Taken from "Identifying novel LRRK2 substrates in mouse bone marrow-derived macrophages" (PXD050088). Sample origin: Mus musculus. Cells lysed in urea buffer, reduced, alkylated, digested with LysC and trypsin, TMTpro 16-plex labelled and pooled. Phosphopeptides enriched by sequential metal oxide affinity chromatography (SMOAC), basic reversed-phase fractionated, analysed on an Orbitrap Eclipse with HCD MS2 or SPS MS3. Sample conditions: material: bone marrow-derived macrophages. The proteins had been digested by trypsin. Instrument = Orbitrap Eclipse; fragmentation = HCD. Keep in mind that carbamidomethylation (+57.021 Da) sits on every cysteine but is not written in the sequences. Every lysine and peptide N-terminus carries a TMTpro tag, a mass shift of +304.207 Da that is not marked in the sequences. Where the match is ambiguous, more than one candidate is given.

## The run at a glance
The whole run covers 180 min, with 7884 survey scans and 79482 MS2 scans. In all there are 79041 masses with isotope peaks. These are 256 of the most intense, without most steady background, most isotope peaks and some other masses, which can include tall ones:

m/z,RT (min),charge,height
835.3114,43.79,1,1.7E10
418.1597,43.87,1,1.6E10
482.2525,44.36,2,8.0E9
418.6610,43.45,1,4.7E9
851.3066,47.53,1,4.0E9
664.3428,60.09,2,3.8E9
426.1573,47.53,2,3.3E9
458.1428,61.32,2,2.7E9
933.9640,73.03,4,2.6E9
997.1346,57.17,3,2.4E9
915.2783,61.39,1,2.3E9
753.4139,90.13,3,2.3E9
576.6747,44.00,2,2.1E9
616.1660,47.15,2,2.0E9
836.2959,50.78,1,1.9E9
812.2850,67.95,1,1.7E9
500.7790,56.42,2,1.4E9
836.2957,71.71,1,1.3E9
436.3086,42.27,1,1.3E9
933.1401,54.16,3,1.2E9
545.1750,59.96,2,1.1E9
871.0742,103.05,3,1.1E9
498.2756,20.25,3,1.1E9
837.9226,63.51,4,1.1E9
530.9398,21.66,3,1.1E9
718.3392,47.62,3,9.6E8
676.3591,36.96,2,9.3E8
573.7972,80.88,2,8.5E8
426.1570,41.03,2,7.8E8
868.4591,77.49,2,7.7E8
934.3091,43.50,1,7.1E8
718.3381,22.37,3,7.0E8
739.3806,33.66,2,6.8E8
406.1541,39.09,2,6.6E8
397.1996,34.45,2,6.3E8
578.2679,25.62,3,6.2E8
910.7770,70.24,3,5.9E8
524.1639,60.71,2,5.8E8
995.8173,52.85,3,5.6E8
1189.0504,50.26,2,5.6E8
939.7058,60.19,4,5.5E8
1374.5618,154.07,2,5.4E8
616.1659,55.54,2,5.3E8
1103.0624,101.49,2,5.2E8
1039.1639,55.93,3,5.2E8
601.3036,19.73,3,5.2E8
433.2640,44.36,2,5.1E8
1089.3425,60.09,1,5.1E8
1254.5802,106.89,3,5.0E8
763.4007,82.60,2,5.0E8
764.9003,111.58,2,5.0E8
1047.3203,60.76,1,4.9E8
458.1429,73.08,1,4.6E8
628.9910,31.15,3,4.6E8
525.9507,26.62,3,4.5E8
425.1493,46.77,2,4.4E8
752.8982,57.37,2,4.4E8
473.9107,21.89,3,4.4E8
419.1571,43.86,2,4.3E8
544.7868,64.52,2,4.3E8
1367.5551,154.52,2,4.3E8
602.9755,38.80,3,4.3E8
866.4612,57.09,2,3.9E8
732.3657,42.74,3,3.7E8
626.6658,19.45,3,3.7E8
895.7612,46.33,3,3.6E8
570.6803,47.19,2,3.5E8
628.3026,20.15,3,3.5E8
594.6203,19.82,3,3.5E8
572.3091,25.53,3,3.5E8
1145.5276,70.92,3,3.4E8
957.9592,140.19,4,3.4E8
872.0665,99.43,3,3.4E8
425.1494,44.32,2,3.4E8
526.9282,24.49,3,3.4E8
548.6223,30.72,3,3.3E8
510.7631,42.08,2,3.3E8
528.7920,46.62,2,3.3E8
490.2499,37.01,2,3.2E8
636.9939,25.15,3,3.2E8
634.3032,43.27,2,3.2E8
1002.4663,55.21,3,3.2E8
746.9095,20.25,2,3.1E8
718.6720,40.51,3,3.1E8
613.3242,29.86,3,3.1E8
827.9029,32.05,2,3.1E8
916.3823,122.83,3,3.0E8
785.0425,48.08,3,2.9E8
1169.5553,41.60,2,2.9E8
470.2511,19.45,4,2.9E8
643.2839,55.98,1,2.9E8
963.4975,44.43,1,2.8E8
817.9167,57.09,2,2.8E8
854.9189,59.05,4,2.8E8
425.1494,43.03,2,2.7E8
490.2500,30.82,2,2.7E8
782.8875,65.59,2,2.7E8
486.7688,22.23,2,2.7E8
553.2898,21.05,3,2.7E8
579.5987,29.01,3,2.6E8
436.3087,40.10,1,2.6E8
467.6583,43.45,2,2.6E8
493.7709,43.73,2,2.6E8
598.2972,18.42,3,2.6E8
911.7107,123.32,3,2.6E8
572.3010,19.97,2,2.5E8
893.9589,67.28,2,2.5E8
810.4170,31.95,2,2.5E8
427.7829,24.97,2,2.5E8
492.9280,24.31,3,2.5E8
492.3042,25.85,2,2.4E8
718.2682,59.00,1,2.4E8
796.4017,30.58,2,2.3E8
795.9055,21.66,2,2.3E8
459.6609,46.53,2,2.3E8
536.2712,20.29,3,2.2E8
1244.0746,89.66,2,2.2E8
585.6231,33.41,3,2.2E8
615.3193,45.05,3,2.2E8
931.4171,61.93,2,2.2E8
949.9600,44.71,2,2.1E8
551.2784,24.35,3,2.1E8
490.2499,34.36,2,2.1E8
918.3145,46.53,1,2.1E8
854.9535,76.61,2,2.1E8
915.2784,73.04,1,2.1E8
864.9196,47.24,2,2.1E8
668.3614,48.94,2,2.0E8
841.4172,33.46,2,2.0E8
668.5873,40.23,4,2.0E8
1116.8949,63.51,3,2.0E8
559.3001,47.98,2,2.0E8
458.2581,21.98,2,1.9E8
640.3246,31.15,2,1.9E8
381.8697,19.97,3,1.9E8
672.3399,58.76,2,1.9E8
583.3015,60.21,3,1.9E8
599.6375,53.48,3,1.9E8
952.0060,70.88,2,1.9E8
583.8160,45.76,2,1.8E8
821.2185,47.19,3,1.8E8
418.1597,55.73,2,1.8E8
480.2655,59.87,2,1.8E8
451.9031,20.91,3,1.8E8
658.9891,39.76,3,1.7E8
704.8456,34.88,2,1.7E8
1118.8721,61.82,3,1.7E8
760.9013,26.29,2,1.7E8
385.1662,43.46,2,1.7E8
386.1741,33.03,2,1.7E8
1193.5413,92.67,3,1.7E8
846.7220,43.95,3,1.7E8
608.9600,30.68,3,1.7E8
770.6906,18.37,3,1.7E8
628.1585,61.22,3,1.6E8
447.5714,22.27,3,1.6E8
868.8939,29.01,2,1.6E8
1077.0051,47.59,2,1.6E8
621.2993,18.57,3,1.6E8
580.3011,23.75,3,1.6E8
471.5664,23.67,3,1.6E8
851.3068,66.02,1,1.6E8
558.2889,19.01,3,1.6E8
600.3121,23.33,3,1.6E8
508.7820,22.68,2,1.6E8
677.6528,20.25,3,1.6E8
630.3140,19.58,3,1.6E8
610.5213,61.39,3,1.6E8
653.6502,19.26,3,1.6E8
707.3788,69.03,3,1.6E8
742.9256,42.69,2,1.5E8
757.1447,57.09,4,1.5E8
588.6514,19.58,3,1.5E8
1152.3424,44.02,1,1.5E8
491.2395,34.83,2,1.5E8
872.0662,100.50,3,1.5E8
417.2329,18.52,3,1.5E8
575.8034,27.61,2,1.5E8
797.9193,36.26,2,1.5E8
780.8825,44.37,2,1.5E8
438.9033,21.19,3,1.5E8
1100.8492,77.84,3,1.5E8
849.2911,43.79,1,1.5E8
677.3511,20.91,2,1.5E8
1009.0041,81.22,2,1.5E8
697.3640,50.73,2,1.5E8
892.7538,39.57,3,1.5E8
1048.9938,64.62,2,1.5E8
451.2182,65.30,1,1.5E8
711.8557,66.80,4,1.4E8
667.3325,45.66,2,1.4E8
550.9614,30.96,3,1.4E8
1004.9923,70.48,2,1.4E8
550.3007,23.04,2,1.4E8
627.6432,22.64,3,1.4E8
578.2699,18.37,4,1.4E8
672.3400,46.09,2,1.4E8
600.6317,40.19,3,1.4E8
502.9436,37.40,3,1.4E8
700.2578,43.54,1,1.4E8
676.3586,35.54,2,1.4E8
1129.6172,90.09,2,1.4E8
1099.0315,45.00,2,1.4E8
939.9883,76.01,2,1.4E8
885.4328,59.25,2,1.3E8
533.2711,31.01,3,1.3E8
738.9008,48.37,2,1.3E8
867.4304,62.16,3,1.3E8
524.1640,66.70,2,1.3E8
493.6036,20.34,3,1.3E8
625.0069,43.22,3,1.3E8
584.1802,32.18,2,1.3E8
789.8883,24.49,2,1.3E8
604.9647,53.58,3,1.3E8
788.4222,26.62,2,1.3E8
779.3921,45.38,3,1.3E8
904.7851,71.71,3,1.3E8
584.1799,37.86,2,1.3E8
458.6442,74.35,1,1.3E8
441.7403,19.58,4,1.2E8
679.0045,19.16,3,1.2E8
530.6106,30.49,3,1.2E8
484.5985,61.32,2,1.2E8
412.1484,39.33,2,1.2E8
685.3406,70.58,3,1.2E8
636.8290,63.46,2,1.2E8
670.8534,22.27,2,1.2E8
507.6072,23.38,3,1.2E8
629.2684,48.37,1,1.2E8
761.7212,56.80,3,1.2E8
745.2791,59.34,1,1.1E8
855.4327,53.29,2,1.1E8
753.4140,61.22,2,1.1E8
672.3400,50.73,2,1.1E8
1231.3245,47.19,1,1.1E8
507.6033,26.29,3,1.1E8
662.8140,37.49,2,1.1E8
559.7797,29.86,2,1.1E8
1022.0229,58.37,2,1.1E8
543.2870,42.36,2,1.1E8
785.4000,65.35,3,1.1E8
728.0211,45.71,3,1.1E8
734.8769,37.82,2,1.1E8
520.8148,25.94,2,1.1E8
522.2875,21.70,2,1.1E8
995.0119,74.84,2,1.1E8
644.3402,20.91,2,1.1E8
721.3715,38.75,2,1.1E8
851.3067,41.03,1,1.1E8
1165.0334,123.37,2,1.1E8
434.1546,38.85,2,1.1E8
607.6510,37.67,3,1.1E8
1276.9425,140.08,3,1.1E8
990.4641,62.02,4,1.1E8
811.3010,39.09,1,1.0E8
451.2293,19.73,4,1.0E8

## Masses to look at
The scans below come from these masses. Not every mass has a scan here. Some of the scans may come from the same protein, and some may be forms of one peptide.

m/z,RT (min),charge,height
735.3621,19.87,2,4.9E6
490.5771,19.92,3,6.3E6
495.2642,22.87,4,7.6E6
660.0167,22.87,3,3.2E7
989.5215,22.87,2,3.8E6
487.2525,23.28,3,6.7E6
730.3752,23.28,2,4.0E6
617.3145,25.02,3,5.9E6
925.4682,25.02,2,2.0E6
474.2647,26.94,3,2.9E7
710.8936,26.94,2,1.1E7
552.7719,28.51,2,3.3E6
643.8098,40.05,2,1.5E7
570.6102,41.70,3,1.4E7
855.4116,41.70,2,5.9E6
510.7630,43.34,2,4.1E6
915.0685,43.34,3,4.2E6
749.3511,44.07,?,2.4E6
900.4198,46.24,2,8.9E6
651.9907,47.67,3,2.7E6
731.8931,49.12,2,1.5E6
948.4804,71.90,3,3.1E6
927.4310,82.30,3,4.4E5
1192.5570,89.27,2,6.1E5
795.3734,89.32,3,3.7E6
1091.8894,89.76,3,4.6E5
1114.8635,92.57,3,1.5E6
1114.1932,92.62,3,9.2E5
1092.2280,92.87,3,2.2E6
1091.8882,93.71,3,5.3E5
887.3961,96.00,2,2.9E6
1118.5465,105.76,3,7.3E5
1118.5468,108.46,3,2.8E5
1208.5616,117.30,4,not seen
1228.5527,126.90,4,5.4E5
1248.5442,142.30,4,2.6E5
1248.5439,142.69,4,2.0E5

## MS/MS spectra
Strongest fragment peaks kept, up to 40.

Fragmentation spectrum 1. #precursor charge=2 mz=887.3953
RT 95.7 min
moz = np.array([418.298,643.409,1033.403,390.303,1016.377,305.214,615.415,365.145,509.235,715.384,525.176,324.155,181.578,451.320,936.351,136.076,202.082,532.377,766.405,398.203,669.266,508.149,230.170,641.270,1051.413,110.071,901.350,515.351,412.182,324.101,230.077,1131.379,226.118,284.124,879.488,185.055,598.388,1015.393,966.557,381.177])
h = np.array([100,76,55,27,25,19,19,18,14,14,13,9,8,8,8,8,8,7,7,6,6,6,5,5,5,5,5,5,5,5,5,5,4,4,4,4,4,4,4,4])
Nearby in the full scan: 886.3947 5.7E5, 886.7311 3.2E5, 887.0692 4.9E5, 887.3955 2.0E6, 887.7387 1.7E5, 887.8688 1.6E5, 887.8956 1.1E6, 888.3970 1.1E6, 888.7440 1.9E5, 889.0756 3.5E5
Candidate: LPQPPEGQCYS[Phospho]N
Match probability: 0.99
Fragment ions: b1 (418.298); b3 (643.409); y9-H3PO4 (1033.403); a1 (390.303); whole tag (305.214); a3 (615.415); y3-H3PO4 (365.145); int(PPEGQ) (509.235); y4-H3PO4 (525.176); int(PPE) (324.155); y8-H3PO4 (936.351); imm. Y (136.076); y2-H3PO4 (202.082); int(PPEGQC) (669.266); b2 (515.351); int(PEGQ) (412.182); int(CY) (324.101); y9 (1131.379); int(PQ) (226.118); int(PEG) (284.124); b6 (966.557); int(PPEG) (381.177)

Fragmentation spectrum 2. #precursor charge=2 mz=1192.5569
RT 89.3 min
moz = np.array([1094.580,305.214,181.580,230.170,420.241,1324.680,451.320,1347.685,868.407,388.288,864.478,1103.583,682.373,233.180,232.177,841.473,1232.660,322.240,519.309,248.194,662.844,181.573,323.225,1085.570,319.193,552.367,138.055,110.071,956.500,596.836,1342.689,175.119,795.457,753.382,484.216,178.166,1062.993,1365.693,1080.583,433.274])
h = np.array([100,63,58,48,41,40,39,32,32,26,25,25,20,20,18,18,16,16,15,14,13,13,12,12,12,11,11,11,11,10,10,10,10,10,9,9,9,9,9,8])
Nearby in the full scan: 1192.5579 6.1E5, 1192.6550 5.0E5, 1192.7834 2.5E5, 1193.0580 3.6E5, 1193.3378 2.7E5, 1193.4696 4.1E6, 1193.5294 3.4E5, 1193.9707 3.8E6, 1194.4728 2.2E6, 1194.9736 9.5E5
Candidate: DVYLS[Phospho]PRDDGYS[Phospho]TK
Match probability: 0.95
Close rivals: DVYLS[Phospho]PRDDGYST[Phospho]K, probability 0.05
The peaks do not settle the modification site.
Fragment ions, taking the likeliest candidate: whole tag (305.214); b1 (420.241); y9-H3PO4 (1324.680); y1 (451.320); b9-H3PO4 (1347.685); b5-H3PO4 (864.478); b3 (682.373); y5-H3PO4 (841.473); b8-H3PO4 (1232.660); b2 (519.309); y9-H3PO4++ (662.844); y2 (552.367); y6-H3PO4 (956.500); b4 (795.457); int(PRDD) (484.216)

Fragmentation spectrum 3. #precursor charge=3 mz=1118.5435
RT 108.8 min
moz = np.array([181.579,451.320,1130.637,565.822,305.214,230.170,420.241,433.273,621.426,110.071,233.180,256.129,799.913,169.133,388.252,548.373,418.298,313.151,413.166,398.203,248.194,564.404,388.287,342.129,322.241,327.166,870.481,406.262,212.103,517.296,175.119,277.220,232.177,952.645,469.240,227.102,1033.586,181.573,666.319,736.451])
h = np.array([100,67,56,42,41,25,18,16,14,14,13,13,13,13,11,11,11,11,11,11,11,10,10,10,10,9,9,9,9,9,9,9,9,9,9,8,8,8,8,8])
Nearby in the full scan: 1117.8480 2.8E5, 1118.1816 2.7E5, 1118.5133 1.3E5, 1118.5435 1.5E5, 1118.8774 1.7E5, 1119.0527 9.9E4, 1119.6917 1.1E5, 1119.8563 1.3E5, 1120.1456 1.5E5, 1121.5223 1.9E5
Candidate: T[Phospho]PT[Phospho]PSTPGDTQPNTPAPVPPAEDGIK
Match probability: 0.25
Close rivals: TPT[Phospho]PST[Phospho]PGDTQPNTPAPVPPAEDGIK, probability 0.20; T[Phospho]PTPST[Phospho]PGDTQPNTPAPVPPAEDGIK, probability 0.10; TPT[Phospho]PS[Phospho]TPGDTQPNTPAPVPPAEDGIK, probability 0.05
The peaks do not settle the modification site.
Fragment ions, taking the likeliest candidate: y1 (451.320); y8 (1130.637); y8++ (565.822); whole tag (305.214); y3 (621.426); int(TPG) (256.129); int(PNT) (313.151); int(PAED) (413.166); y2 (564.404); int(TQP) (327.166); y7++ (517.296); y7 (1033.586); b3-H3PO4 (666.319); y4 (736.451)

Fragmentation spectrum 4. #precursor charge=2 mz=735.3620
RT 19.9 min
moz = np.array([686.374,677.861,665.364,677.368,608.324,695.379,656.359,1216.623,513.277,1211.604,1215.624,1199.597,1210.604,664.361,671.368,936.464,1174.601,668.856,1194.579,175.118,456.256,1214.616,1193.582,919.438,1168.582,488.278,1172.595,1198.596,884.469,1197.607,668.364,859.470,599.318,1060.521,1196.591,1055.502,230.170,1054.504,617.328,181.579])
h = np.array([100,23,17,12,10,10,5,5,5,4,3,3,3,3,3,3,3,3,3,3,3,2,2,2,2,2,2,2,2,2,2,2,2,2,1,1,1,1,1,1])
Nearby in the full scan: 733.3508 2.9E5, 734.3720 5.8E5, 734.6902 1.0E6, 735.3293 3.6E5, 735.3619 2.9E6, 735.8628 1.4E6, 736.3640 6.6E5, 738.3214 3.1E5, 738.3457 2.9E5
Candidate: GGS[Phospho]GGTRGPPSR
Match probability: 0.90
Fragment ions: precursor-H3PO4++ (686.374); y5 (513.277); y1 (175.118); y4 (456.256); b3-H3PO4 (488.278); y9 (884.469); b11-H3PO4 (1197.607); b7-H3PO4 (859.470); b11-H3PO4++ (599.318)

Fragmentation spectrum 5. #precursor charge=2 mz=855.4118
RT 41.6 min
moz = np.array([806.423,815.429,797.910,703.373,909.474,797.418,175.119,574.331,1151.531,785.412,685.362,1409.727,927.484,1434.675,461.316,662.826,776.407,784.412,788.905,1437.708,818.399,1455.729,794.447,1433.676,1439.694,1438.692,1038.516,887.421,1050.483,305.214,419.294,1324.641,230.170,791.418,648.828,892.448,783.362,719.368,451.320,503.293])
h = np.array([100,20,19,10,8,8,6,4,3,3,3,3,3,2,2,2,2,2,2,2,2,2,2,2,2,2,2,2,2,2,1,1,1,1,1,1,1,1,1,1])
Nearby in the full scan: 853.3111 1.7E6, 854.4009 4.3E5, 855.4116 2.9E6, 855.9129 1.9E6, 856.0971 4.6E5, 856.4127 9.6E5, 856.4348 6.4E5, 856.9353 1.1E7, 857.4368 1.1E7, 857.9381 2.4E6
Candidate: RTYS[Phospho]DEASQLR
Match probability: 0.95
Fragment ions: precursor-H3PO4++ (806.423); y6 (703.373); b5-H3PO4 (909.474); y1 (175.119); y5 (574.331); y10-H3PO4 (1151.531); y6-H2O (685.362); b1 (461.316); b9-H3PO4++ (662.826); y7 (818.399); b4-H3PO4 (794.447); b6-H3PO4 (1038.516); y8-H3PO4 (887.421); y9-H3PO4 (1050.483); whole tag (305.214); b9-H3PO4 (1324.641); b10-H3PO4++ (719.368); y4 (503.293)

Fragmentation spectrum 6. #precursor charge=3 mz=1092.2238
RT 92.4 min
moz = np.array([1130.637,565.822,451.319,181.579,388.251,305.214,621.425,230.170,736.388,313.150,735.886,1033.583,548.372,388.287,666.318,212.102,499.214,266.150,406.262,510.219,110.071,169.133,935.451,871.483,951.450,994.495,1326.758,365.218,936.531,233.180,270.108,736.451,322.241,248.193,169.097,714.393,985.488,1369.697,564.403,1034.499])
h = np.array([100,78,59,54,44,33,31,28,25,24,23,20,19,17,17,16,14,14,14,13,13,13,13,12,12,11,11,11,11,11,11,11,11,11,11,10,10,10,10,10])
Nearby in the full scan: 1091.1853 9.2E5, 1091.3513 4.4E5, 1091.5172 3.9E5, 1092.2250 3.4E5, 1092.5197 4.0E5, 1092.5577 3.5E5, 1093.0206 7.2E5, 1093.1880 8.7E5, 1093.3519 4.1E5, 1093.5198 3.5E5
Candidate: T[Phospho]PTPSTPGDTQPNTPAPVPPAEDGIK with an M+1 precursor
Match probability: 0.50
Close rivals: TPT[Phospho]PSTPGDTQPNTPAPVPPAEDGIK with an M+1 precursor, probability 0.25; TPTPST[Phospho]PGDTQPNTPAPVPPAEDGIK with an M+1 precursor, probability 0.10; TPTPS[Phospho]TPGDTQPNTPAPVPPAEDGIK with an M+1 precursor, probability 0.05
The peaks do not settle the modification site.
Fragment ions, taking the likeliest candidate: y8 (1130.637); y8++ (565.822); y1 (451.319); whole tag (305.214); y3 (621.425); int(PNT) (313.150); y7 (1033.583); b3-H2O (666.318); int(PN) (212.102); int(PGDTQ) (499.214); int(PAP) (266.150); int(PPAED) (510.219); b6-H3PO4 (871.483); b6-H2O (951.450); y10 (1326.758); int(PAPV) (365.218); y6 (936.531); int(PGD) (270.108); y4 (736.451); int(PA) (169.097); b11-H3PO4 (1369.697); y2 (564.403)

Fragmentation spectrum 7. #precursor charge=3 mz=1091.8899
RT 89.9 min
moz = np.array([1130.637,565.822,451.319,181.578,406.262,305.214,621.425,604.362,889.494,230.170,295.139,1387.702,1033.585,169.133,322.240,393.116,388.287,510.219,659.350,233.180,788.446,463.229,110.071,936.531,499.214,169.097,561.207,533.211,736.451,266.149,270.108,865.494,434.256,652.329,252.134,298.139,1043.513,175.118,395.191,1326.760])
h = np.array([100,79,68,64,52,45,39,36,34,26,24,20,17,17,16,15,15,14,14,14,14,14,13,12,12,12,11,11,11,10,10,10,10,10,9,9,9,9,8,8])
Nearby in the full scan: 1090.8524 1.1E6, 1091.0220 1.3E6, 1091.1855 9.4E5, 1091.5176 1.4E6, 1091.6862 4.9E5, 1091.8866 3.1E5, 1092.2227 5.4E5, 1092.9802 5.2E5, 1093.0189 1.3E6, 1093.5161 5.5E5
Candidate: TPTPSTPGDTQPNT[Phospho]PAPVPPAEDGIK
Match probability: 0.95
Fragment ions: y8 (1130.637); y8++ (565.822); y1 (451.319); b1 (406.262); whole tag (305.214); y3 (621.425); b3 (604.362); b6 (889.494); b11 (1387.702); y7 (1033.585); int(PNT[Phospho]) (393.116); int(PPAED) (510.219); b5 (788.446); y6 (936.531); int(PGDTQ) (499.214); int(PA) (169.097); int(PNT[Phospho]PA) (561.207); y4 (736.451); int(PAP) (266.149); int(PGD) (270.108); y5 (865.494); int(PAE) (298.139); int(PPAE) (395.191); y10 (1326.760)

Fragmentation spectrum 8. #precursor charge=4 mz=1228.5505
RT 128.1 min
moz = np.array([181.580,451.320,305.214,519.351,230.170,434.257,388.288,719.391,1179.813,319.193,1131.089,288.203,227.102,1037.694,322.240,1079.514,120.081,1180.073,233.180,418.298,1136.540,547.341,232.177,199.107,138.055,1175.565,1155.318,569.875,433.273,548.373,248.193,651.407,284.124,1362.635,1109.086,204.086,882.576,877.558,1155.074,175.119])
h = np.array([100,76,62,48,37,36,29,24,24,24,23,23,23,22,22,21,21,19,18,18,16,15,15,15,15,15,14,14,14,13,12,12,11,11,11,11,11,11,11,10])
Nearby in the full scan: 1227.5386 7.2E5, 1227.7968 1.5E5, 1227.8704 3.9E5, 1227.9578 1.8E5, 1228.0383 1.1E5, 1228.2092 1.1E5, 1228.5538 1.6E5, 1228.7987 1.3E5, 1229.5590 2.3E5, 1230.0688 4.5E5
Candidate: ELGDSSGEGPEFVEEEEEVALRS[Phospho]DS[Phospho]EGS[Phospho]DYTPGKK
Match probability: 0.60
Fragment ions: y1 (451.320); whole tag (305.214); y4++ (519.351); b1 (434.257); b4 (719.391); y4 (1037.694); b8 (1079.514); imm. F (120.081); b9 (1136.540); b2 (547.341); y5++ (569.875); y6++ (651.407); int(EGP) (284.124); b11 (1362.635)

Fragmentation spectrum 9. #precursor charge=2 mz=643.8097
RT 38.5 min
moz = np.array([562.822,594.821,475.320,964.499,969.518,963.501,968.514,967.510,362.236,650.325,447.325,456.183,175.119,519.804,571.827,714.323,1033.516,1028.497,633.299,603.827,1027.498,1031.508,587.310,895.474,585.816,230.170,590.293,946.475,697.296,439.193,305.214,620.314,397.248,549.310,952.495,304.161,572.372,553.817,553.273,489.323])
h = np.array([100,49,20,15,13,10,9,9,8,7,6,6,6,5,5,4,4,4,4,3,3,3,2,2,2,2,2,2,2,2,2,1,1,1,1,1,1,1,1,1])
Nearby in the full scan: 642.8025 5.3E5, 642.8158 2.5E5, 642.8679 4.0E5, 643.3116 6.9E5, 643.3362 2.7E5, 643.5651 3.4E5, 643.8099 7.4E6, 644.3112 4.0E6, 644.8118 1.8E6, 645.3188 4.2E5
Candidate: GLPPS[Phospho]M[Oxidation]ER
Match probability: 0.99
Fragment ions: precursor-H3PO4++ (594.821); b2 (475.320); b1 (362.236); a2 (447.325); y1 (175.119); y6-H3PO4 (714.323); whole tag (305.214); y2 (304.161); b3 (572.372)

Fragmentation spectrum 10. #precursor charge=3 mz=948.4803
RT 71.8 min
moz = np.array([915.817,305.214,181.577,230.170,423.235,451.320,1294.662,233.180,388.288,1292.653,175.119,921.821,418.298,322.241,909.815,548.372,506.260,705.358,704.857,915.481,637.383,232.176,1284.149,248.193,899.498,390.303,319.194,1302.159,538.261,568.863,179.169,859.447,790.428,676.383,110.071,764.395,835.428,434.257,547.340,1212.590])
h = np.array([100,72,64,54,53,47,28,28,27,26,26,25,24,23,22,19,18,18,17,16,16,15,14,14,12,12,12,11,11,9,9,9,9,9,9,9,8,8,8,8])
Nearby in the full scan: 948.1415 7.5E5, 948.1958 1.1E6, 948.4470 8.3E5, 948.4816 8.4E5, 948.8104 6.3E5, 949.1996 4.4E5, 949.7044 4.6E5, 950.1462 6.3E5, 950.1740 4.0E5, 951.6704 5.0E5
Candidate: IEENS[Phospho]LKEEESTEGEK
Match probability: 0.95
Fragment ions: precursor-H3PO4+++ (915.817); whole tag (305.214); y1 (451.320); b1 (418.298); y3 (637.383); a1 (390.303); y3++ (319.194); b5-H3PO4 (859.447); b4 (790.428); b3 (676.383); b2 (547.340); y8 (1212.590)

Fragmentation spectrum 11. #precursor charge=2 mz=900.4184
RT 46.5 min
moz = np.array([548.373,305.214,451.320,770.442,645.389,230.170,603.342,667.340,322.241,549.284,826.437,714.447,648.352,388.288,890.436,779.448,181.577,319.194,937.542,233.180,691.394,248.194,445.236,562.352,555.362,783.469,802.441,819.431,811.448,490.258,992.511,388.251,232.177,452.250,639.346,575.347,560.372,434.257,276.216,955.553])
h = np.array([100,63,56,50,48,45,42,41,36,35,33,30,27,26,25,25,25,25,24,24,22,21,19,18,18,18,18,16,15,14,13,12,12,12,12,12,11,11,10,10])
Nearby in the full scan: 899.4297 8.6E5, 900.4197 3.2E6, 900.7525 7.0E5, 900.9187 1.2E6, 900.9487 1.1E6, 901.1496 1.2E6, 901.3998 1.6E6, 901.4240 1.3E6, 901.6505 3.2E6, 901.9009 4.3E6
Candidate: M[Oxidation]SQPGS[Phospho]PS[Phospho]PK
Match probability: 0.95
Fragment ions: y2 (548.373); whole tag (305.214); y1 (451.320); b3-CH4SO (603.342); b3 (667.340); y4-H3PO4 (714.447); b6-H3PO4 (890.436); b1 (452.250); a3 (639.346)

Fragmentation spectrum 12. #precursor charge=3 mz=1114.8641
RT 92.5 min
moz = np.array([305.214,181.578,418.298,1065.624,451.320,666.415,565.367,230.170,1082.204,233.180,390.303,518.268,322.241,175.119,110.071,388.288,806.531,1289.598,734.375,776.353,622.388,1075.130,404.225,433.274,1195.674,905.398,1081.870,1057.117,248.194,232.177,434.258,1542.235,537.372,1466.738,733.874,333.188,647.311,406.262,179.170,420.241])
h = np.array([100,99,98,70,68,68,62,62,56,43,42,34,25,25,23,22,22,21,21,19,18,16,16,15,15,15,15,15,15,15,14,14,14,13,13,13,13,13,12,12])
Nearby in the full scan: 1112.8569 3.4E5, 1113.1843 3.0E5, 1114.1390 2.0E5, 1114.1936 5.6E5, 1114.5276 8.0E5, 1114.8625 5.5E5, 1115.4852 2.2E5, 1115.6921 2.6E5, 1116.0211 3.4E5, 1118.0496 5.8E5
Candidate: LFTPTNS[Phospho]QVEEEDKEEEENATGR with an M+2 precursor
Match probability: 0.50
Close rivals: LFTPT[Phospho]NSQVEEEDKEEEENATGR with an M+2 precursor, probability 0.45
The peaks do not settle the modification site.
Fragment ions, taking the likeliest candidate: whole tag (305.214); b1 (418.298); b3 (666.415); b2 (565.367); a1 (390.303); y5 (518.268); y1 (175.119); y10++ isotope (734.375); y7 (776.353); y4 (404.225); y8 (905.398); a2 (537.372); y10 (1466.738); y10++ (733.874); y3 (333.188); y6 (647.311)

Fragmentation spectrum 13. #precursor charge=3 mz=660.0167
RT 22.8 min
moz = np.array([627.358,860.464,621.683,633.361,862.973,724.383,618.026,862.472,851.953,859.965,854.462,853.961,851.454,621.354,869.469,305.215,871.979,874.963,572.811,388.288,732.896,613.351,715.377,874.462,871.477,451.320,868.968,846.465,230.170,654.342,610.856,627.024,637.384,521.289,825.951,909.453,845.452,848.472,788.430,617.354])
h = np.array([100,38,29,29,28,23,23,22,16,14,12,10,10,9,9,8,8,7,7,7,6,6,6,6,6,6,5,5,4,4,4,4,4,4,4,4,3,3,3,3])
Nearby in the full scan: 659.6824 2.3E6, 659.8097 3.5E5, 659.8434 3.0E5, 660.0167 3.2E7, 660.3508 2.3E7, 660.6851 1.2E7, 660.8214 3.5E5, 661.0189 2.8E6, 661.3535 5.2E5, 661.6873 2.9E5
Candidate: SEQGRRGS[Phospho]VGEK
Match probability: 0.85
Fragment ions: precursor-H3PO4+++ (627.358); b5 (862.472); a3 (621.354); whole tag (305.215); b8-H3PO4++ (572.811); b11-H3PO4++ (715.377); y1 (451.320); precursor-NH3+++ (654.342); y3 (637.384); b2 (521.289); b5-NH3 (845.452)

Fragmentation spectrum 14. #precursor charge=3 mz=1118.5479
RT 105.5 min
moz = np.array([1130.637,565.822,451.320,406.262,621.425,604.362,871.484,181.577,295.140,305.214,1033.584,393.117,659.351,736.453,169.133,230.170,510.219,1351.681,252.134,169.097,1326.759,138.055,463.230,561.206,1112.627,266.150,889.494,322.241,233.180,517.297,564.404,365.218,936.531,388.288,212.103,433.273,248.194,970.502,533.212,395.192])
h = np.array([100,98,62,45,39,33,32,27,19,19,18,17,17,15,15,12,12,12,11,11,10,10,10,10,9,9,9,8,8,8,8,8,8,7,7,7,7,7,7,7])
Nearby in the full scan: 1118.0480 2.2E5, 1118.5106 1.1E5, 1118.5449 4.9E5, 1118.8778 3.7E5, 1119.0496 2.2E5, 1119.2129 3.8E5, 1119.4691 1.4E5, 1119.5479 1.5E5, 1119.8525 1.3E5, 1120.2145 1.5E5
Candidate: TPTPSTPGDT[Phospho]QPNT[Phospho]PAPVPPAEDGIK
Match probability: 0.40
Close rivals: TPTPST[Phospho]PGDTQPNT[Phospho]PAPVPPAEDGIK, probability 0.20; TPTPS[Phospho]TPGDTQPNT[Phospho]PAPVPPAEDGIK, probability 0.10; TPTPST[Phospho]PGDT[Phospho]QPNTPAPVPPAEDGIK, probability 0.10
The peaks do not settle the modification site.
Fragment ions, taking the likeliest candidate: y8 (1130.637); y8++ (565.822); y1 (451.320); b1 (406.262); y3 (621.425); b3 (604.362); b6-H2O (871.484); whole tag (305.214); y7 (1033.584); int(PNT[Phospho]) (393.117); y4 (736.453); int(PPAED) (510.219); int(PA) (169.097); y10 (1326.759); int(PNT[Phospho]PA) (561.206); y8-H2O (1112.627); int(PAP) (266.150); b6 (889.494); y7++ (517.297); y2 (564.404); int(PAPV) (365.218); y6 (936.531); int(PN) (212.103); int(PPAE) (395.192)

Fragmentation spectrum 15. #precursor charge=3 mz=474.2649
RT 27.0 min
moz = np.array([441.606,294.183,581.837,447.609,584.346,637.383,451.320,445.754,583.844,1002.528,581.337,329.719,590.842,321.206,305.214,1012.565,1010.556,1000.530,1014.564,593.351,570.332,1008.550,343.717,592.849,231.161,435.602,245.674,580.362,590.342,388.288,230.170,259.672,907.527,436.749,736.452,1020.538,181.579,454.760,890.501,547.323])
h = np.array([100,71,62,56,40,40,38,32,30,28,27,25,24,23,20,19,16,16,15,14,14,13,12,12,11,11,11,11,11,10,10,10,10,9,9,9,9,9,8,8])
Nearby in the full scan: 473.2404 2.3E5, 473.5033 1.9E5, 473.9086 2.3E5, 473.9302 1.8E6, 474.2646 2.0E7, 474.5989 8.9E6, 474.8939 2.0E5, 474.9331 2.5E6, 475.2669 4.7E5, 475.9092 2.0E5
Candidate: RGS[Phospho]VGEK
Match probability: 0.99
Fragment ions: precursor-H3PO4+++ (441.606); b3-H3PO4++ (294.183); y3 (637.383); y1 (451.320); whole tag (305.214); b4-H3PO4++ (343.717); b1++ (231.161); y2 (580.362); b2++ (259.672); b6-H3PO4++ (436.749); y4 (736.452)

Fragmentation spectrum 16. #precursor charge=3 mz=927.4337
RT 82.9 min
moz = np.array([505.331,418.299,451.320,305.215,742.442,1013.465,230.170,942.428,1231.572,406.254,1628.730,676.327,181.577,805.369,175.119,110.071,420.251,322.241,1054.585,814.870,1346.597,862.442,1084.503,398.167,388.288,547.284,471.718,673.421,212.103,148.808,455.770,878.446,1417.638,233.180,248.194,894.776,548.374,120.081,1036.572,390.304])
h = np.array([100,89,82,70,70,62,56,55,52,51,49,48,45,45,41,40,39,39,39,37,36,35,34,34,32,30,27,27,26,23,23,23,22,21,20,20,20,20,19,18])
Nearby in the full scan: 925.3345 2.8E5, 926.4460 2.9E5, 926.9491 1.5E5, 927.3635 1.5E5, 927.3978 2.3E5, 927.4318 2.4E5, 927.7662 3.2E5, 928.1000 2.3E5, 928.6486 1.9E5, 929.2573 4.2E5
Candidate: ISPAS[Phospho]PAGSPNADFAAHEESLGDR
Match probability: 0.98
Fragment ions: b2 (505.331); b1 (418.299); whole tag (305.215); b5-H3PO4 (742.442); y9 (1013.465); y8 (942.428); y11 (1231.572); y15 (1628.730); y6 (676.327); y7 (805.369); y1 (175.119); imm. H (110.071); b9-H3PO4 (1054.585); y15++ (814.870); y12 (1346.597); y10 (1084.503); int(PNAD) (398.167); y5 (547.284); y8++ (471.718); b4 (673.421); int(PN) (212.103); y13 (1417.638); precursor-H3PO4+++ (894.776); imm. F (120.081); a1 (390.304)

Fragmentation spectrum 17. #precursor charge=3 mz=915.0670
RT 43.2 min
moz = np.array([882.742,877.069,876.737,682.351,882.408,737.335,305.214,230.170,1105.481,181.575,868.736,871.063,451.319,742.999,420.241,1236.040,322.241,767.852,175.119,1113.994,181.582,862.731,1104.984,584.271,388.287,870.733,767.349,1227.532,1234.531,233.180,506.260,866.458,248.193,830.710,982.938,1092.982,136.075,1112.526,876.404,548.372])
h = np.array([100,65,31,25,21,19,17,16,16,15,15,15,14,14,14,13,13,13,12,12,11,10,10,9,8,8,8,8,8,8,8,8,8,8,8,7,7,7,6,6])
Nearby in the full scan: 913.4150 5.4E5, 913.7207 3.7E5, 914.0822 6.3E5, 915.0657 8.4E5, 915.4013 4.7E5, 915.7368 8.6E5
Candidate: DGYGGSRDS[Phospho]YSSSRSDLYSSGR
Match probability: 0.15
Close rivals: DGYGGSRDSYSSSRS[Phospho]DLYSSGR, probability 0.15; DGYGGSRDSYSSS[Phospho]RSDLYSSGR, probability 0.10; DGYGGSRDSYSS[Phospho]SRSDLYSSGR, probability 0.10
The peaks do not settle the modification site.
Fragment ions, taking the likeliest candidate: y6 (682.351); precursor-H3PO4+++ (882.408); whole tag (305.214); b1 (420.241); b21-H3PO4++ (1236.040); y14-H3PO4++ isotope (767.852); y1 (175.119); y14-H3PO4++ (767.349); imm. Y (136.075); b8 (1112.526)

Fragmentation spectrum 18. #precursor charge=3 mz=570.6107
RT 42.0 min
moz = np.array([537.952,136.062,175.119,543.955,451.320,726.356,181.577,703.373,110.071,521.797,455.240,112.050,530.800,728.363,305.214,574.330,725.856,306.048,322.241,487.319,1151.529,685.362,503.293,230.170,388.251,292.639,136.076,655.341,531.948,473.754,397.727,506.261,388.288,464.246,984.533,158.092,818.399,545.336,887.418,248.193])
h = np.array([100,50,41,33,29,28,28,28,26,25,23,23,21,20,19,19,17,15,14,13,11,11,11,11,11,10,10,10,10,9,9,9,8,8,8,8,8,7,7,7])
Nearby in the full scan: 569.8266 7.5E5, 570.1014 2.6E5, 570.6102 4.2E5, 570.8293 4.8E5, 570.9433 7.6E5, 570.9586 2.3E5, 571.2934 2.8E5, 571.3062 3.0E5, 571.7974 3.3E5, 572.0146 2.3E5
The same neutral mass as scan 5, in a different charge state and at about the same time. Recurring here: scan 5's y1, y4, y5, y6 and y7.
Candidate: RTYS[Phospho]DEASQLR
Match probability: 0.98
Fragment ions: precursor-H3PO4+++ (537.952); y1 (175.119); y6 (703.373); b5-H3PO4++ (455.240); whole tag (305.214); y5 (574.330); y10-H3PO4 (1151.529); y6-H2O (685.362); y4 (503.293); imm. Y (136.076); b4-H3PO4++ (397.727); y1-NH3 (158.092); y7 (818.399); b2-NH3 (545.336); y8-H3PO4 (887.418)

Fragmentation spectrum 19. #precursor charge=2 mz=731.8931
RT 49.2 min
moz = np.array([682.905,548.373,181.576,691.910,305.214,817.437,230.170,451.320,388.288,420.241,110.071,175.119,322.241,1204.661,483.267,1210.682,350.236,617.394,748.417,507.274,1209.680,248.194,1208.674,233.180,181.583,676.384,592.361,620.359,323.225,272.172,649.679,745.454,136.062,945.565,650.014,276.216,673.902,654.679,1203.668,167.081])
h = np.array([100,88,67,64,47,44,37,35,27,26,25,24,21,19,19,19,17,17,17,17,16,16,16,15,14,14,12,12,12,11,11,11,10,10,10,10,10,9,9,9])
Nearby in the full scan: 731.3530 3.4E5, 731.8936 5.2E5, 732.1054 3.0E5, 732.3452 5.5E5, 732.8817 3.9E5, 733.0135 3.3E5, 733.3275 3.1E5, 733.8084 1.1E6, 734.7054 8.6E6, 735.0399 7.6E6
Candidate: DSIQS[Phospho]PK
Match probability: 0.99
Fragment ions: precursor-H3PO4++ (682.905); y2 (548.373); whole tag (305.214); b5-H3PO4 (817.437); y1 (451.320); b1 (420.241); y3-H3PO4 (617.394); b4 (748.417); b2 (507.274); a3 (592.361); b3 (620.359); y4-H3PO4 (745.454); y6-H3PO4 (945.565)

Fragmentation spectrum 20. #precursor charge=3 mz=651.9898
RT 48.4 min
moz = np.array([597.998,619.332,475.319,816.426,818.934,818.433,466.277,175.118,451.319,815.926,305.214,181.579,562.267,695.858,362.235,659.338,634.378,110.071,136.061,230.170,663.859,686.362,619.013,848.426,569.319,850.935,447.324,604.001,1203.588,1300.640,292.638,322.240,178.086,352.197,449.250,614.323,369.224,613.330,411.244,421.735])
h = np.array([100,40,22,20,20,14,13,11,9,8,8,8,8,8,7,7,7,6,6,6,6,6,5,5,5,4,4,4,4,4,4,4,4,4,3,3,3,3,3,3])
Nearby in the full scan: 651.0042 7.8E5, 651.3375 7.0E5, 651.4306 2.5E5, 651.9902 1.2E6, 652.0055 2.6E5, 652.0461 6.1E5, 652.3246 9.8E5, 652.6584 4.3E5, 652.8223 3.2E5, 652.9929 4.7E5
Relative to scan 9, the neutral mass is about 667.34 Da heavier. The peaks in common include scan 9's b1, b2 and y1.
Candidate: GLPPS[Phospho]M[Oxidation]ERGYPPPR
Match probability: 0.99
Fragment ions: precursor-H3PO4+++ (619.332); b2 (475.319); y4 (466.277); y1 (175.118); whole tag (305.214); b10-H3PO4++ (695.858); b1 (362.235); y6 (686.362); a2 (447.324); y3-NH3 (352.197); y4-NH3 (449.250); b9-H3PO4++ (614.323); y3 (369.224); y7++ (421.735)

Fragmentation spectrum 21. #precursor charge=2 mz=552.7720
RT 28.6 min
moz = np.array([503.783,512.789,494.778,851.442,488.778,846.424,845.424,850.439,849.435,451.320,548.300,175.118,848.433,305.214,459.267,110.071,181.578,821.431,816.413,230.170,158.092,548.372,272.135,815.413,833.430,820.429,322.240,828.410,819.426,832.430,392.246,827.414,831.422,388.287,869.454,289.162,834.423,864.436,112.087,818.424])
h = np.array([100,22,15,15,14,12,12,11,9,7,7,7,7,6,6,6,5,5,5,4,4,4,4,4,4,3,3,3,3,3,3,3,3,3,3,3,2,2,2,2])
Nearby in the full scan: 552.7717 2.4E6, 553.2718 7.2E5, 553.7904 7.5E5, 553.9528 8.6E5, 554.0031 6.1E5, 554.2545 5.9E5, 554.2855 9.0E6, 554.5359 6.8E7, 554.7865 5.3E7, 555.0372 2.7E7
Candidate: SSS[Phospho]GLGGR
Match probability: 0.65
Close rivals: SS[Phospho]SGLGGR, probability 0.30
The peaks do not settle the modification site.
Fragment ions, taking the likeliest candidate: precursor-H3PO4++ (503.783); b3-H3PO4 (548.300); y1 (175.118); whole tag (305.214); y5 (459.267); y1-NH3 (158.092); y3-NH3 (272.135); b1 (392.246); y3 (289.162); imm. R-NH3 (112.087)

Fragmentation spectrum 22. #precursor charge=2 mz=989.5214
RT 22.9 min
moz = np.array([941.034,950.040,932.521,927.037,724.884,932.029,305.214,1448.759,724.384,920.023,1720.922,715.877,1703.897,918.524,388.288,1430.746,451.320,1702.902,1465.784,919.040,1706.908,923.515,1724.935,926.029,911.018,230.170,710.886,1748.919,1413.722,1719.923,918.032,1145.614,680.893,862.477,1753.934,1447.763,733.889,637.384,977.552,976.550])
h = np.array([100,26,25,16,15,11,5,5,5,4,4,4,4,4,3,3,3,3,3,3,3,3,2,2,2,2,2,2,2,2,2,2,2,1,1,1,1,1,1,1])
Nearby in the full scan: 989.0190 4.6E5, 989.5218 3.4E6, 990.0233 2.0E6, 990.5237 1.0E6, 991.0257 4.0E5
The same neutral mass as scan 13, at another charge and at about the same time. The peaks in common include that scan's b5, y1 and y3.
Candidate: SEQGRRGS[Phospho]VGEK
Match probability: 0.70
Close rivals: S[Phospho]EQGRRGSVGEK, probability 0.20
The peaks do not settle the modification site.
Fragment ions, taking the likeliest candidate: whole tag (305.214); y1 (451.320); b5 (862.477); y3 (637.384)

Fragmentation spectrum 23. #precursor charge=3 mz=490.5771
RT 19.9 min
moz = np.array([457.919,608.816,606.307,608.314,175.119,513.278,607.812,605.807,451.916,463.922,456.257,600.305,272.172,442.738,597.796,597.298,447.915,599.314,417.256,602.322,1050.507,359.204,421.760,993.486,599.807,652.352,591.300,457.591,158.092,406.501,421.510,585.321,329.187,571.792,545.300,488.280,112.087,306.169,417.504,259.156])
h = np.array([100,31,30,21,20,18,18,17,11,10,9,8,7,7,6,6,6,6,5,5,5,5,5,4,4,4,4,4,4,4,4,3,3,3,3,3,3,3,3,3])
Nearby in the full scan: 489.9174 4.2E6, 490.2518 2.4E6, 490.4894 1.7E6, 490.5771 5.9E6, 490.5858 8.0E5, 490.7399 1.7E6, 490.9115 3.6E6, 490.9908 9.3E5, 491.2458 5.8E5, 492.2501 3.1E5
Same neutral mass as scan 4, in a different charge state and at about the same time. Recurring here: scan 4's y1, y4 and y5.
Candidate: GGS[Phospho]GGTRGPPSR
Match probability: 0.99
Fragment ions: precursor-H3PO4+++ (457.919); y1 (175.119); y5 (513.278); y4 (456.257); y9++ (442.738); b11-H3PO4++ (599.314); b5-H3PO4 (602.322); y3 (359.204); y6-NH3 (652.352); y1-NH3 (158.092); b4-H3PO4 (545.300); b3-H3PO4 (488.280); imm. R-NH3 (112.087)

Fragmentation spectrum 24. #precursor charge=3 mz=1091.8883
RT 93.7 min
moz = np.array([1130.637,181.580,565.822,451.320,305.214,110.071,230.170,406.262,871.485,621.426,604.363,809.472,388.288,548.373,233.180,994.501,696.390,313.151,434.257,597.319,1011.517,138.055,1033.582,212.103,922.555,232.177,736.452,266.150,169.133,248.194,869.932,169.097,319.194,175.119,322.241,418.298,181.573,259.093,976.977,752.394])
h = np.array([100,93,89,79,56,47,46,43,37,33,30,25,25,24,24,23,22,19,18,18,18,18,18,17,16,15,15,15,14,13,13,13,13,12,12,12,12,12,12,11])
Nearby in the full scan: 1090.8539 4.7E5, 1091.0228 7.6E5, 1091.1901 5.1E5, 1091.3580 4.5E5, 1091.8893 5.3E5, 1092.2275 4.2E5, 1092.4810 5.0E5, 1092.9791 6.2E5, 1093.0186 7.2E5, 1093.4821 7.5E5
Candidate: TPTPST[Phospho]PGDTQPNTPAPVPPAEDGIK
Match probability: 0.40
Close rivals: TPTPS[Phospho]TPGDTQPNTPAPVPPAEDGIK, probability 0.40
The peaks do not settle the modification site.
Fragment ions, taking the likeliest candidate: y8 (1130.637); y8++ (565.822); y1 (451.320); whole tag (305.214); b1 (406.262); b6-H3PO4 (871.485); y3 (621.426); b3 (604.363); int(PNT) (313.151); y7 (1033.582); y4 (736.452); int(PAP) (266.150)

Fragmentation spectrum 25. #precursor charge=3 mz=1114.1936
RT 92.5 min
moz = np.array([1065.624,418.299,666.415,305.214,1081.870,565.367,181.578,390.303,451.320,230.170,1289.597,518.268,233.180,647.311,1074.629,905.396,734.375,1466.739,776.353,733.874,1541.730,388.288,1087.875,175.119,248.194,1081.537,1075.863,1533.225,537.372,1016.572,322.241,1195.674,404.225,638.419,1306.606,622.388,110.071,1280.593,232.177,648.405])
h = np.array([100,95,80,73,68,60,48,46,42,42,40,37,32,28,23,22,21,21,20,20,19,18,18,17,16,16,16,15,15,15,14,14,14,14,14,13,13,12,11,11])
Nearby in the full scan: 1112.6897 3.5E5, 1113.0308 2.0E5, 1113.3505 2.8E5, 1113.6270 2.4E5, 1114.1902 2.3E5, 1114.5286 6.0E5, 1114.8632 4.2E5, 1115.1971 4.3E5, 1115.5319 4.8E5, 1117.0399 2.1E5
Candidate: LFTPTNS[Phospho]QVEEEDKEEEENATGR
Match probability: 0.45
Close rivals: LFTPT[Phospho]NSQVEEEDKEEEENATGR, probability 0.45
The peaks do not settle the modification site.
Fragment ions, taking the likeliest candidate: b1 (418.299); b3 (666.415); whole tag (305.214); b2 (565.367); a1 (390.303); y5 (518.268); y6 (647.311); y8 (905.396); y10++ isotope (734.375); y10 (1466.739); y7 (776.353); y10++ (733.874); y1 (175.119); precursor-H3PO4+++ (1081.537); a2 (537.372); y4 (404.225); a3 (638.419); b3-H2O (648.405)

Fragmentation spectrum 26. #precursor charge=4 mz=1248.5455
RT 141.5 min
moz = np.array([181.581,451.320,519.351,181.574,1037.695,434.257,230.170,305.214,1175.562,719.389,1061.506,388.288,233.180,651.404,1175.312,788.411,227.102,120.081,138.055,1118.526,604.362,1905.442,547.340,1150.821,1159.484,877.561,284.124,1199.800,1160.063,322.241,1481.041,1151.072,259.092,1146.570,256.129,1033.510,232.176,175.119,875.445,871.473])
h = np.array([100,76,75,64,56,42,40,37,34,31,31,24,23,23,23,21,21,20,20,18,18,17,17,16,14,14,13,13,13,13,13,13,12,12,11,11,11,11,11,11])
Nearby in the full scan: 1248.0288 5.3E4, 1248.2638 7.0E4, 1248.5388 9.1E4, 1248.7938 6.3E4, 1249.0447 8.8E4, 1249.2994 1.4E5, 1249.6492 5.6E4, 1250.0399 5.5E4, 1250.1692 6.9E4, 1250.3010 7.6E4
Candidate: ELGDS[Phospho]SGEGPEFVEEEEEVALRS[Phospho]DS[Phospho]EGS[Phospho]DYTPGKK
Match probability: 0.25
Close rivals: ELGDSS[Phospho]GEGPEFVEEEEEVALRS[Phospho]DS[Phospho]EGS[Phospho]DYTPGKK, probability 0.10; ELGDS[Phospho]SGEGPEFVEEEEEVALRSDS[Phospho]EGS[Phospho]DYT[Phospho]PGKK, probability 0.10; ELGDS[Phospho]SGEGPEFVEEEEEVALRS[Phospho]DS[Phospho]EGSDYT[Phospho]PGKK, probability 0.10
The peaks do not settle the modification site.
Fragment ions, taking the likeliest candidate: y1 (451.320); y4++ (519.351); y4 (1037.695); b1 (434.257); whole tag (305.214); b4 (719.389); b8-H3PO4 (1061.506); y6++ (651.404); b5-H3PO4 (788.411); int(PE) (227.102); imm. F (120.081); b9-H3PO4 (1118.526); b3 (604.362); b2 (547.340); b8 (1159.484); int(EGP) (284.124); int(EE) (259.092); int(TPG) (256.129); b6-H3PO4 (875.445)

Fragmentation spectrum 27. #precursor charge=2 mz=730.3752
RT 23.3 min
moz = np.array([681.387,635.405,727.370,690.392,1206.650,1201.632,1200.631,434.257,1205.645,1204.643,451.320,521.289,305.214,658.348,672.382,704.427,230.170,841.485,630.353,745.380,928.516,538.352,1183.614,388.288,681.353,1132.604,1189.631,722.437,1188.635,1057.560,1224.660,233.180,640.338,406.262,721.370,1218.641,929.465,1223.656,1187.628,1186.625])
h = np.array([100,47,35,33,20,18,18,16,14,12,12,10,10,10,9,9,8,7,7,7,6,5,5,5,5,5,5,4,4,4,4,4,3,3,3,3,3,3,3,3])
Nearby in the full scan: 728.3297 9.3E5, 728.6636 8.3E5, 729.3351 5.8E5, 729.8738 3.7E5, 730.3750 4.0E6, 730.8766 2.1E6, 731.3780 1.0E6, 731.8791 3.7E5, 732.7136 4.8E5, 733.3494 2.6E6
Candidate: ESHS[Phospho]PSK
Match probability: 0.99
Fragment ions: precursor-H3PO4++ (681.387); y3 (635.405); b4-H3PO4 (727.370); b1 (434.257); y1 (451.320); b2 (521.289); whole tag (305.214); b3 (658.348); y4-H3PO4 (704.427); y5-H3PO4 (841.485); a3 (630.353); y6-H3PO4 (928.516); y2 (538.352); b3-H2O (640.338); a1 (406.262); precursor-H2O++ (721.370)

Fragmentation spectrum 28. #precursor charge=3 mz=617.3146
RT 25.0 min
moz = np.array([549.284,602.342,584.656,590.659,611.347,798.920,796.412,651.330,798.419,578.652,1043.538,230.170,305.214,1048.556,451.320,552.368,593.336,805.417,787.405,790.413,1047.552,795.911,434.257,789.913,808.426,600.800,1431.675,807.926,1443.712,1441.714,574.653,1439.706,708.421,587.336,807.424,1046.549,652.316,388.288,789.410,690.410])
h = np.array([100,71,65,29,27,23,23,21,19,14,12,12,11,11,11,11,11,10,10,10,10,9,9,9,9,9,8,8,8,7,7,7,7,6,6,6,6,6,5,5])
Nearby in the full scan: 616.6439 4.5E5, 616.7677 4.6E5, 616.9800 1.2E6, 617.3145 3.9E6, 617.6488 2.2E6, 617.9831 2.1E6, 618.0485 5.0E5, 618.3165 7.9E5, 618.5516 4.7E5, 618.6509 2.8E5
Candidate: EDPNQRSS[Phospho]TK
Match probability: 0.55
Close rivals: EDPNQRS[Phospho]STK, probability 0.40
The peaks do not settle the modification site.
Fragment ions, taking the likeliest candidate: b2 (549.284); y8-H3PO4++ (602.342); precursor-H3PO4+++ (584.656); y8++ (651.330); whole tag (305.214); y1 (451.320); y2 (552.368); b1 (434.257); b8-H3PO4++ (600.800); y4-H3PO4 (708.421)

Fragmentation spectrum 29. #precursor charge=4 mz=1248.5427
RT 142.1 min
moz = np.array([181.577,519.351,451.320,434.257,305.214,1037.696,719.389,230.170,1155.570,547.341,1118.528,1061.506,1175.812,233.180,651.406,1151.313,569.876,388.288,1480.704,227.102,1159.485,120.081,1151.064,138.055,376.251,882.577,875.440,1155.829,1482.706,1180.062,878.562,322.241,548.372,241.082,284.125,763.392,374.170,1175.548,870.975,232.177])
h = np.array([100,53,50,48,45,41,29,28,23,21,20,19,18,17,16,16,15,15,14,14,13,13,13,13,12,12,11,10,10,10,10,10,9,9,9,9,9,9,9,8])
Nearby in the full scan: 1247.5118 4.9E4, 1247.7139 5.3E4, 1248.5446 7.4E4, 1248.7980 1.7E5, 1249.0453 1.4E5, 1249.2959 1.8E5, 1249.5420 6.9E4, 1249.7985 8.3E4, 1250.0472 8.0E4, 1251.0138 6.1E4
Candidate: ELGDS[Phospho]SGEGPEFVEEEEEVALRS[Phospho]DS[Phospho]EGS[Phospho]DYTPGKK
Match probability: 0.40
Close rivals: ELGDSS[Phospho]GEGPEFVEEEEEVALRS[Phospho]DS[Phospho]EGS[Phospho]DYTPGKK, probability 0.30
The peaks do not settle the modification site.
Fragment ions, taking the likeliest candidate: y4++ (519.351); y1 (451.320); b1 (434.257); whole tag (305.214); y4 (1037.696); b4 (719.389); b2 (547.341); b9-H3PO4 (1118.528); b8-H3PO4 (1061.506); y6++ (651.406); y5++ (569.876); int(PE) (227.102); b8 (1159.485); imm. F (120.081); b6-H3PO4 (875.440); int(EGP) (284.125); int(PEF) (374.170)

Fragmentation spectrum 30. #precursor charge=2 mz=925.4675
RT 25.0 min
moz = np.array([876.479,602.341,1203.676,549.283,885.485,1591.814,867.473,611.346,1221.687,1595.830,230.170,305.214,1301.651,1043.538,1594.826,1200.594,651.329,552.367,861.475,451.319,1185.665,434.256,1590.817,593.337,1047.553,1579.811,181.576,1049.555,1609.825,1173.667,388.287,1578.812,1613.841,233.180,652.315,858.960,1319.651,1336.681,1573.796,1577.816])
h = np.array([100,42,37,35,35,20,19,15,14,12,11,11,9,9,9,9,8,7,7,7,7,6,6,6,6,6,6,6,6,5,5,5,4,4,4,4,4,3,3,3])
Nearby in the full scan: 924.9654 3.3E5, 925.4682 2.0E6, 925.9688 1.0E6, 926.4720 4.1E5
Candidate: EDPNQRSS[Phospho]TK
Match probability: 0.50
Close rivals: EDPNQRS[Phospho]STK, probability 0.35
The peaks do not settle the modification site.
Fragment ions, taking the likeliest candidate: precursor-H3PO4++ (876.479); y8-H3PO4++ (602.341); y8-H3PO4 (1203.676); b2 (549.283); whole tag (305.214); y8 (1301.651); b8-H3PO4 (1200.594); y8++ (651.329); y2 (552.367); y1 (451.319); b1 (434.256)

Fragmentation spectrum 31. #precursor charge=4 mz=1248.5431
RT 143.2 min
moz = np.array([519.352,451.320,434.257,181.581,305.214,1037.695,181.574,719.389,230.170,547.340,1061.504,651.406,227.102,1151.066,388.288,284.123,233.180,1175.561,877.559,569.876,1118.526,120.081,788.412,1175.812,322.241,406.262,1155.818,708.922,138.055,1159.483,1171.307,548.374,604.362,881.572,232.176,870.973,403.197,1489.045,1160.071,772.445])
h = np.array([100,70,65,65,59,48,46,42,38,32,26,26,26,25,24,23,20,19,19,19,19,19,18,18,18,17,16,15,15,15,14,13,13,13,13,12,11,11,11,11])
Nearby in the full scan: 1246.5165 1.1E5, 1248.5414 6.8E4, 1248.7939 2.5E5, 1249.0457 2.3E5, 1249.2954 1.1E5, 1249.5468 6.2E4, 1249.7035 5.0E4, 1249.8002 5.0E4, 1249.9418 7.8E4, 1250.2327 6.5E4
Candidate: ELGDS[Phospho]SGEGPEFVEEEEEVALRS[Phospho]DS[Phospho]EGS[Phospho]DYTPGKK
Match probability: 0.50
Close rivals: ELGDSS[Phospho]GEGPEFVEEEEEVALRS[Phospho]DS[Phospho]EGS[Phospho]DYTPGKK, probability 0.30
The peaks do not settle the modification site.
Fragment ions, taking the likeliest candidate: y4++ (519.352); y1 (451.320); b1 (434.257); whole tag (305.214); y4 (1037.695); b4 (719.389); b2 (547.340); b8-H3PO4 (1061.504); y6++ (651.406); int(PE) (227.102); int(EGP) (284.123); y5++ (569.876); b9-H3PO4 (1118.526); imm. F (120.081); b5-H3PO4 (788.412); a1 (406.262); y7++ (708.922); b8 (1159.483); b3 (604.362)

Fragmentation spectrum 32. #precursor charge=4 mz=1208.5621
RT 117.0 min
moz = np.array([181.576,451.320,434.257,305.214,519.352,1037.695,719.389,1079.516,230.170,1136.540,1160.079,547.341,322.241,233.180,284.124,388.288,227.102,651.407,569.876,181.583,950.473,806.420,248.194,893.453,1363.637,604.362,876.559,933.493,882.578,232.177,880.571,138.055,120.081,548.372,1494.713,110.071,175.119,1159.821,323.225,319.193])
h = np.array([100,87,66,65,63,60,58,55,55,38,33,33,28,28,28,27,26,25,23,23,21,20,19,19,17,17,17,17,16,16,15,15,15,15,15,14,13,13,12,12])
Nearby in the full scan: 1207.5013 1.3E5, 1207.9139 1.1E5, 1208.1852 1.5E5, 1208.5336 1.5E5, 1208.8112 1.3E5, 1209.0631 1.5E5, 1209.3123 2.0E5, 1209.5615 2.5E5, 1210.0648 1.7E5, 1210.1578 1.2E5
Candidate: ELGDSSGEGPEFVEEEEEVALRS[Phospho]DS[Phospho]EGSDYTPGKK
Match probability: 0.30
Close rivals: ELGDSSGEGPEFVEEEEEVALRSDS[Phospho]EGS[Phospho]DYTPGKK, probability 0.25; ELGDSSGEGPEFVEEEEEVALRS[Phospho]DSEGS[Phospho]DYTPGKK, probability 0.25
The peaks do not settle the modification site.
Fragment ions, taking the likeliest candidate: y1 (451.320); b1 (434.257); whole tag (305.214); y4++ (519.352); y4 (1037.695); b4 (719.389); b8 (1079.516); b9 (1136.540); b2 (547.341); int(EGP) (284.124); int(PE) (227.102); y6++ (651.407); y5++ (569.876); b7 (950.473); b5 (806.420); b6 (893.453); b3 (604.362); imm. F (120.081)

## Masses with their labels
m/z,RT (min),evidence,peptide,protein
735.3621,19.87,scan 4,GGS[Phospho]GGTRGPPSR,Rbmx (or a close relative)
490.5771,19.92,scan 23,GGS[Phospho]GGTRGPPSR,Rbmx (or a close relative)
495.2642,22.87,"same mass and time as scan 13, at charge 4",SEQGRRGS[Phospho]VGEK,Rab11fip5
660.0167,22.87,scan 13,SEQGRRGS[Phospho]VGEK,Rab11fip5
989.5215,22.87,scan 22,SEQGRRGS[Phospho]VGEK (site uncertain),Rab11fip5
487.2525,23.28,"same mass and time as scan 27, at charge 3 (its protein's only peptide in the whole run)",ESHS[Phospho]PSK,Fbrsl1 (rests on one peptide)
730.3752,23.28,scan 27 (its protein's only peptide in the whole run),ESHS[Phospho]PSK,Fbrsl1 (rests on one peptide)
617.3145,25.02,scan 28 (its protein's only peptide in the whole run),EDPNQRSS[Phospho]TK (site uncertain),Sec24b (rests on one peptide)
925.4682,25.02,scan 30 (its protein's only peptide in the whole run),EDPNQRSS[Phospho]TK (site uncertain),Sec24b (rests on one peptide)
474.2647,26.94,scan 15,RGS[Phospho]VGEK,Rab11fip5
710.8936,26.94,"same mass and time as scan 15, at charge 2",RGS[Phospho]VGEK,Rab11fip5
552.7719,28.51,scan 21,SSS[Phospho]GLGGR (site uncertain),Rbmx
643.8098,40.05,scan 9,GLPPS[Phospho]M[Oxidation]ER,Rbmx (or a close relative)
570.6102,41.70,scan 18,RTYS[Phospho]DEASQLR,Rab11fip5
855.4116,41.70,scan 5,RTYS[Phospho]DEASQLR,Rab11fip5
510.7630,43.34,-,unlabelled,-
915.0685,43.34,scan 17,DGYGGSRDS[Phospho]YSSSRSDLYSSGR (only a guess),"Rbmx (or a close relative), if the peptide is right"
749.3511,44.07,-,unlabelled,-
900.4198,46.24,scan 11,M[Oxidation]SQPGS[Phospho]PS[Phospho]PK,Chd4
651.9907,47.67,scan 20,GLPPS[Phospho]M[Oxidation]ERGYPPPR,Rbmx (or a close relative)
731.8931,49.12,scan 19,DSIQS[Phospho]PK,Rab11fip5
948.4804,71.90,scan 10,IEENS[Phospho]LKEEESTEGEK,Chd4
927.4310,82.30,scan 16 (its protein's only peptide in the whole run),ISPAS[Phospho]PAGSPNADFAAHEESLGDR,Entr1 (rests on one peptide)
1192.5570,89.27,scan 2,DVYLS[Phospho]PRDDGYS[Phospho]TK (site uncertain),Rbmx (or a close relative)
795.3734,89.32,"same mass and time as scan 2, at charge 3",DVYLS[Phospho]PRDDGYS[Phospho]TK (site uncertain),Rbmx (or a close relative)
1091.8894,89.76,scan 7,TPTPSTPGDTQPNT[Phospho]PAPVPPAEDGIK,Chd4
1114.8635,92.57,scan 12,LFTPTNS[Phospho]QVEEEDKEEEENATGR with an M+2 precursor (site uncertain),Rab11fip5
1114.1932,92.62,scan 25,LFTPTNS[Phospho]QVEEEDKEEEENATGR (site uncertain),Rab11fip5
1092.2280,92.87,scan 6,T[Phospho]PTPSTPGDTQPNTPAPVPPAEDGIK with an M+1 precursor (site uncertain),Chd4
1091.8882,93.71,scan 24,TPTPST[Phospho]PGDTQPNTPAPVPPAEDGIK (site uncertain),Chd4
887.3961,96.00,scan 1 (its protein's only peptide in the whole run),LPQPPEGQCYS[Phospho]N,Ube2v1 (rests on one peptide)
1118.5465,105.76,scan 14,TPTPSTPGDT[Phospho]QPNT[Phospho]PAPVPPAEDGIK (site uncertain),Chd4
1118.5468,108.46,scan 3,T[Phospho]PT[Phospho]PSTPGDTQPNTPAPVPPAEDGIK (only a guess),"Chd4, if the peptide is right"
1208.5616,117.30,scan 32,ELGDSSGEGPEFVEEEEEVALRS[Phospho]DS[Phospho]EGSDYTPGKK (site uncertain),Chd4
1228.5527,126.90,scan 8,ELGDSSGEGPEFVEEEEEVALRS[Phospho]DS[Phospho]EGS[Phospho]DYTPGKK (uncertain),"Chd4, if the peptide is right"
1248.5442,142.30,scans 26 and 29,ELGDS[Phospho]SGEGPEFVEEEEEVALRS[Phospho]DS[Phospho]EGS[Phospho]DYTPGKK (only a guess),"Chd4, if the peptide is right"
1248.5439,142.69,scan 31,ELGDS[Phospho]SGEGPEFVEEEEEVALRS[Phospho]DS[Phospho]EGS[Phospho]DYTPGKK (uncertain),"Chd4, if the peptide is right"

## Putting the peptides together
- Scans 2, 4, 9, 20, 21 and 23: 5 peptides of RNA-binding motif protein, X chromosome (Rbmx, Q9WV02). These scans cover residues 114-125, 173-180, 204-217 and 348-361 of its 391 residues. 4 of the peptides could also come from a close relative. Scan 17 may belong here too.
- Scans 5, 12, 13, 15, 18, 19, 22 and 25: 5 peptides of Rab11 family-interacting protein 5 (Rab11fip5, Q6ZQ33). These scans cover residues 327-333, 339-349, 502-513 and 919-941 of its 1353 residues.
- Scans 6, 7, 10, 11, 14, 24 and 32: 4 peptides of Chromodomain-helicase-DNA-binding protein 4 (Chd4, Q6PDQ2). These scans cover residues 74-108 and 1523-1574 of its 1915 residues. Scans 3, 8, 26, 29 and 31 may belong here too.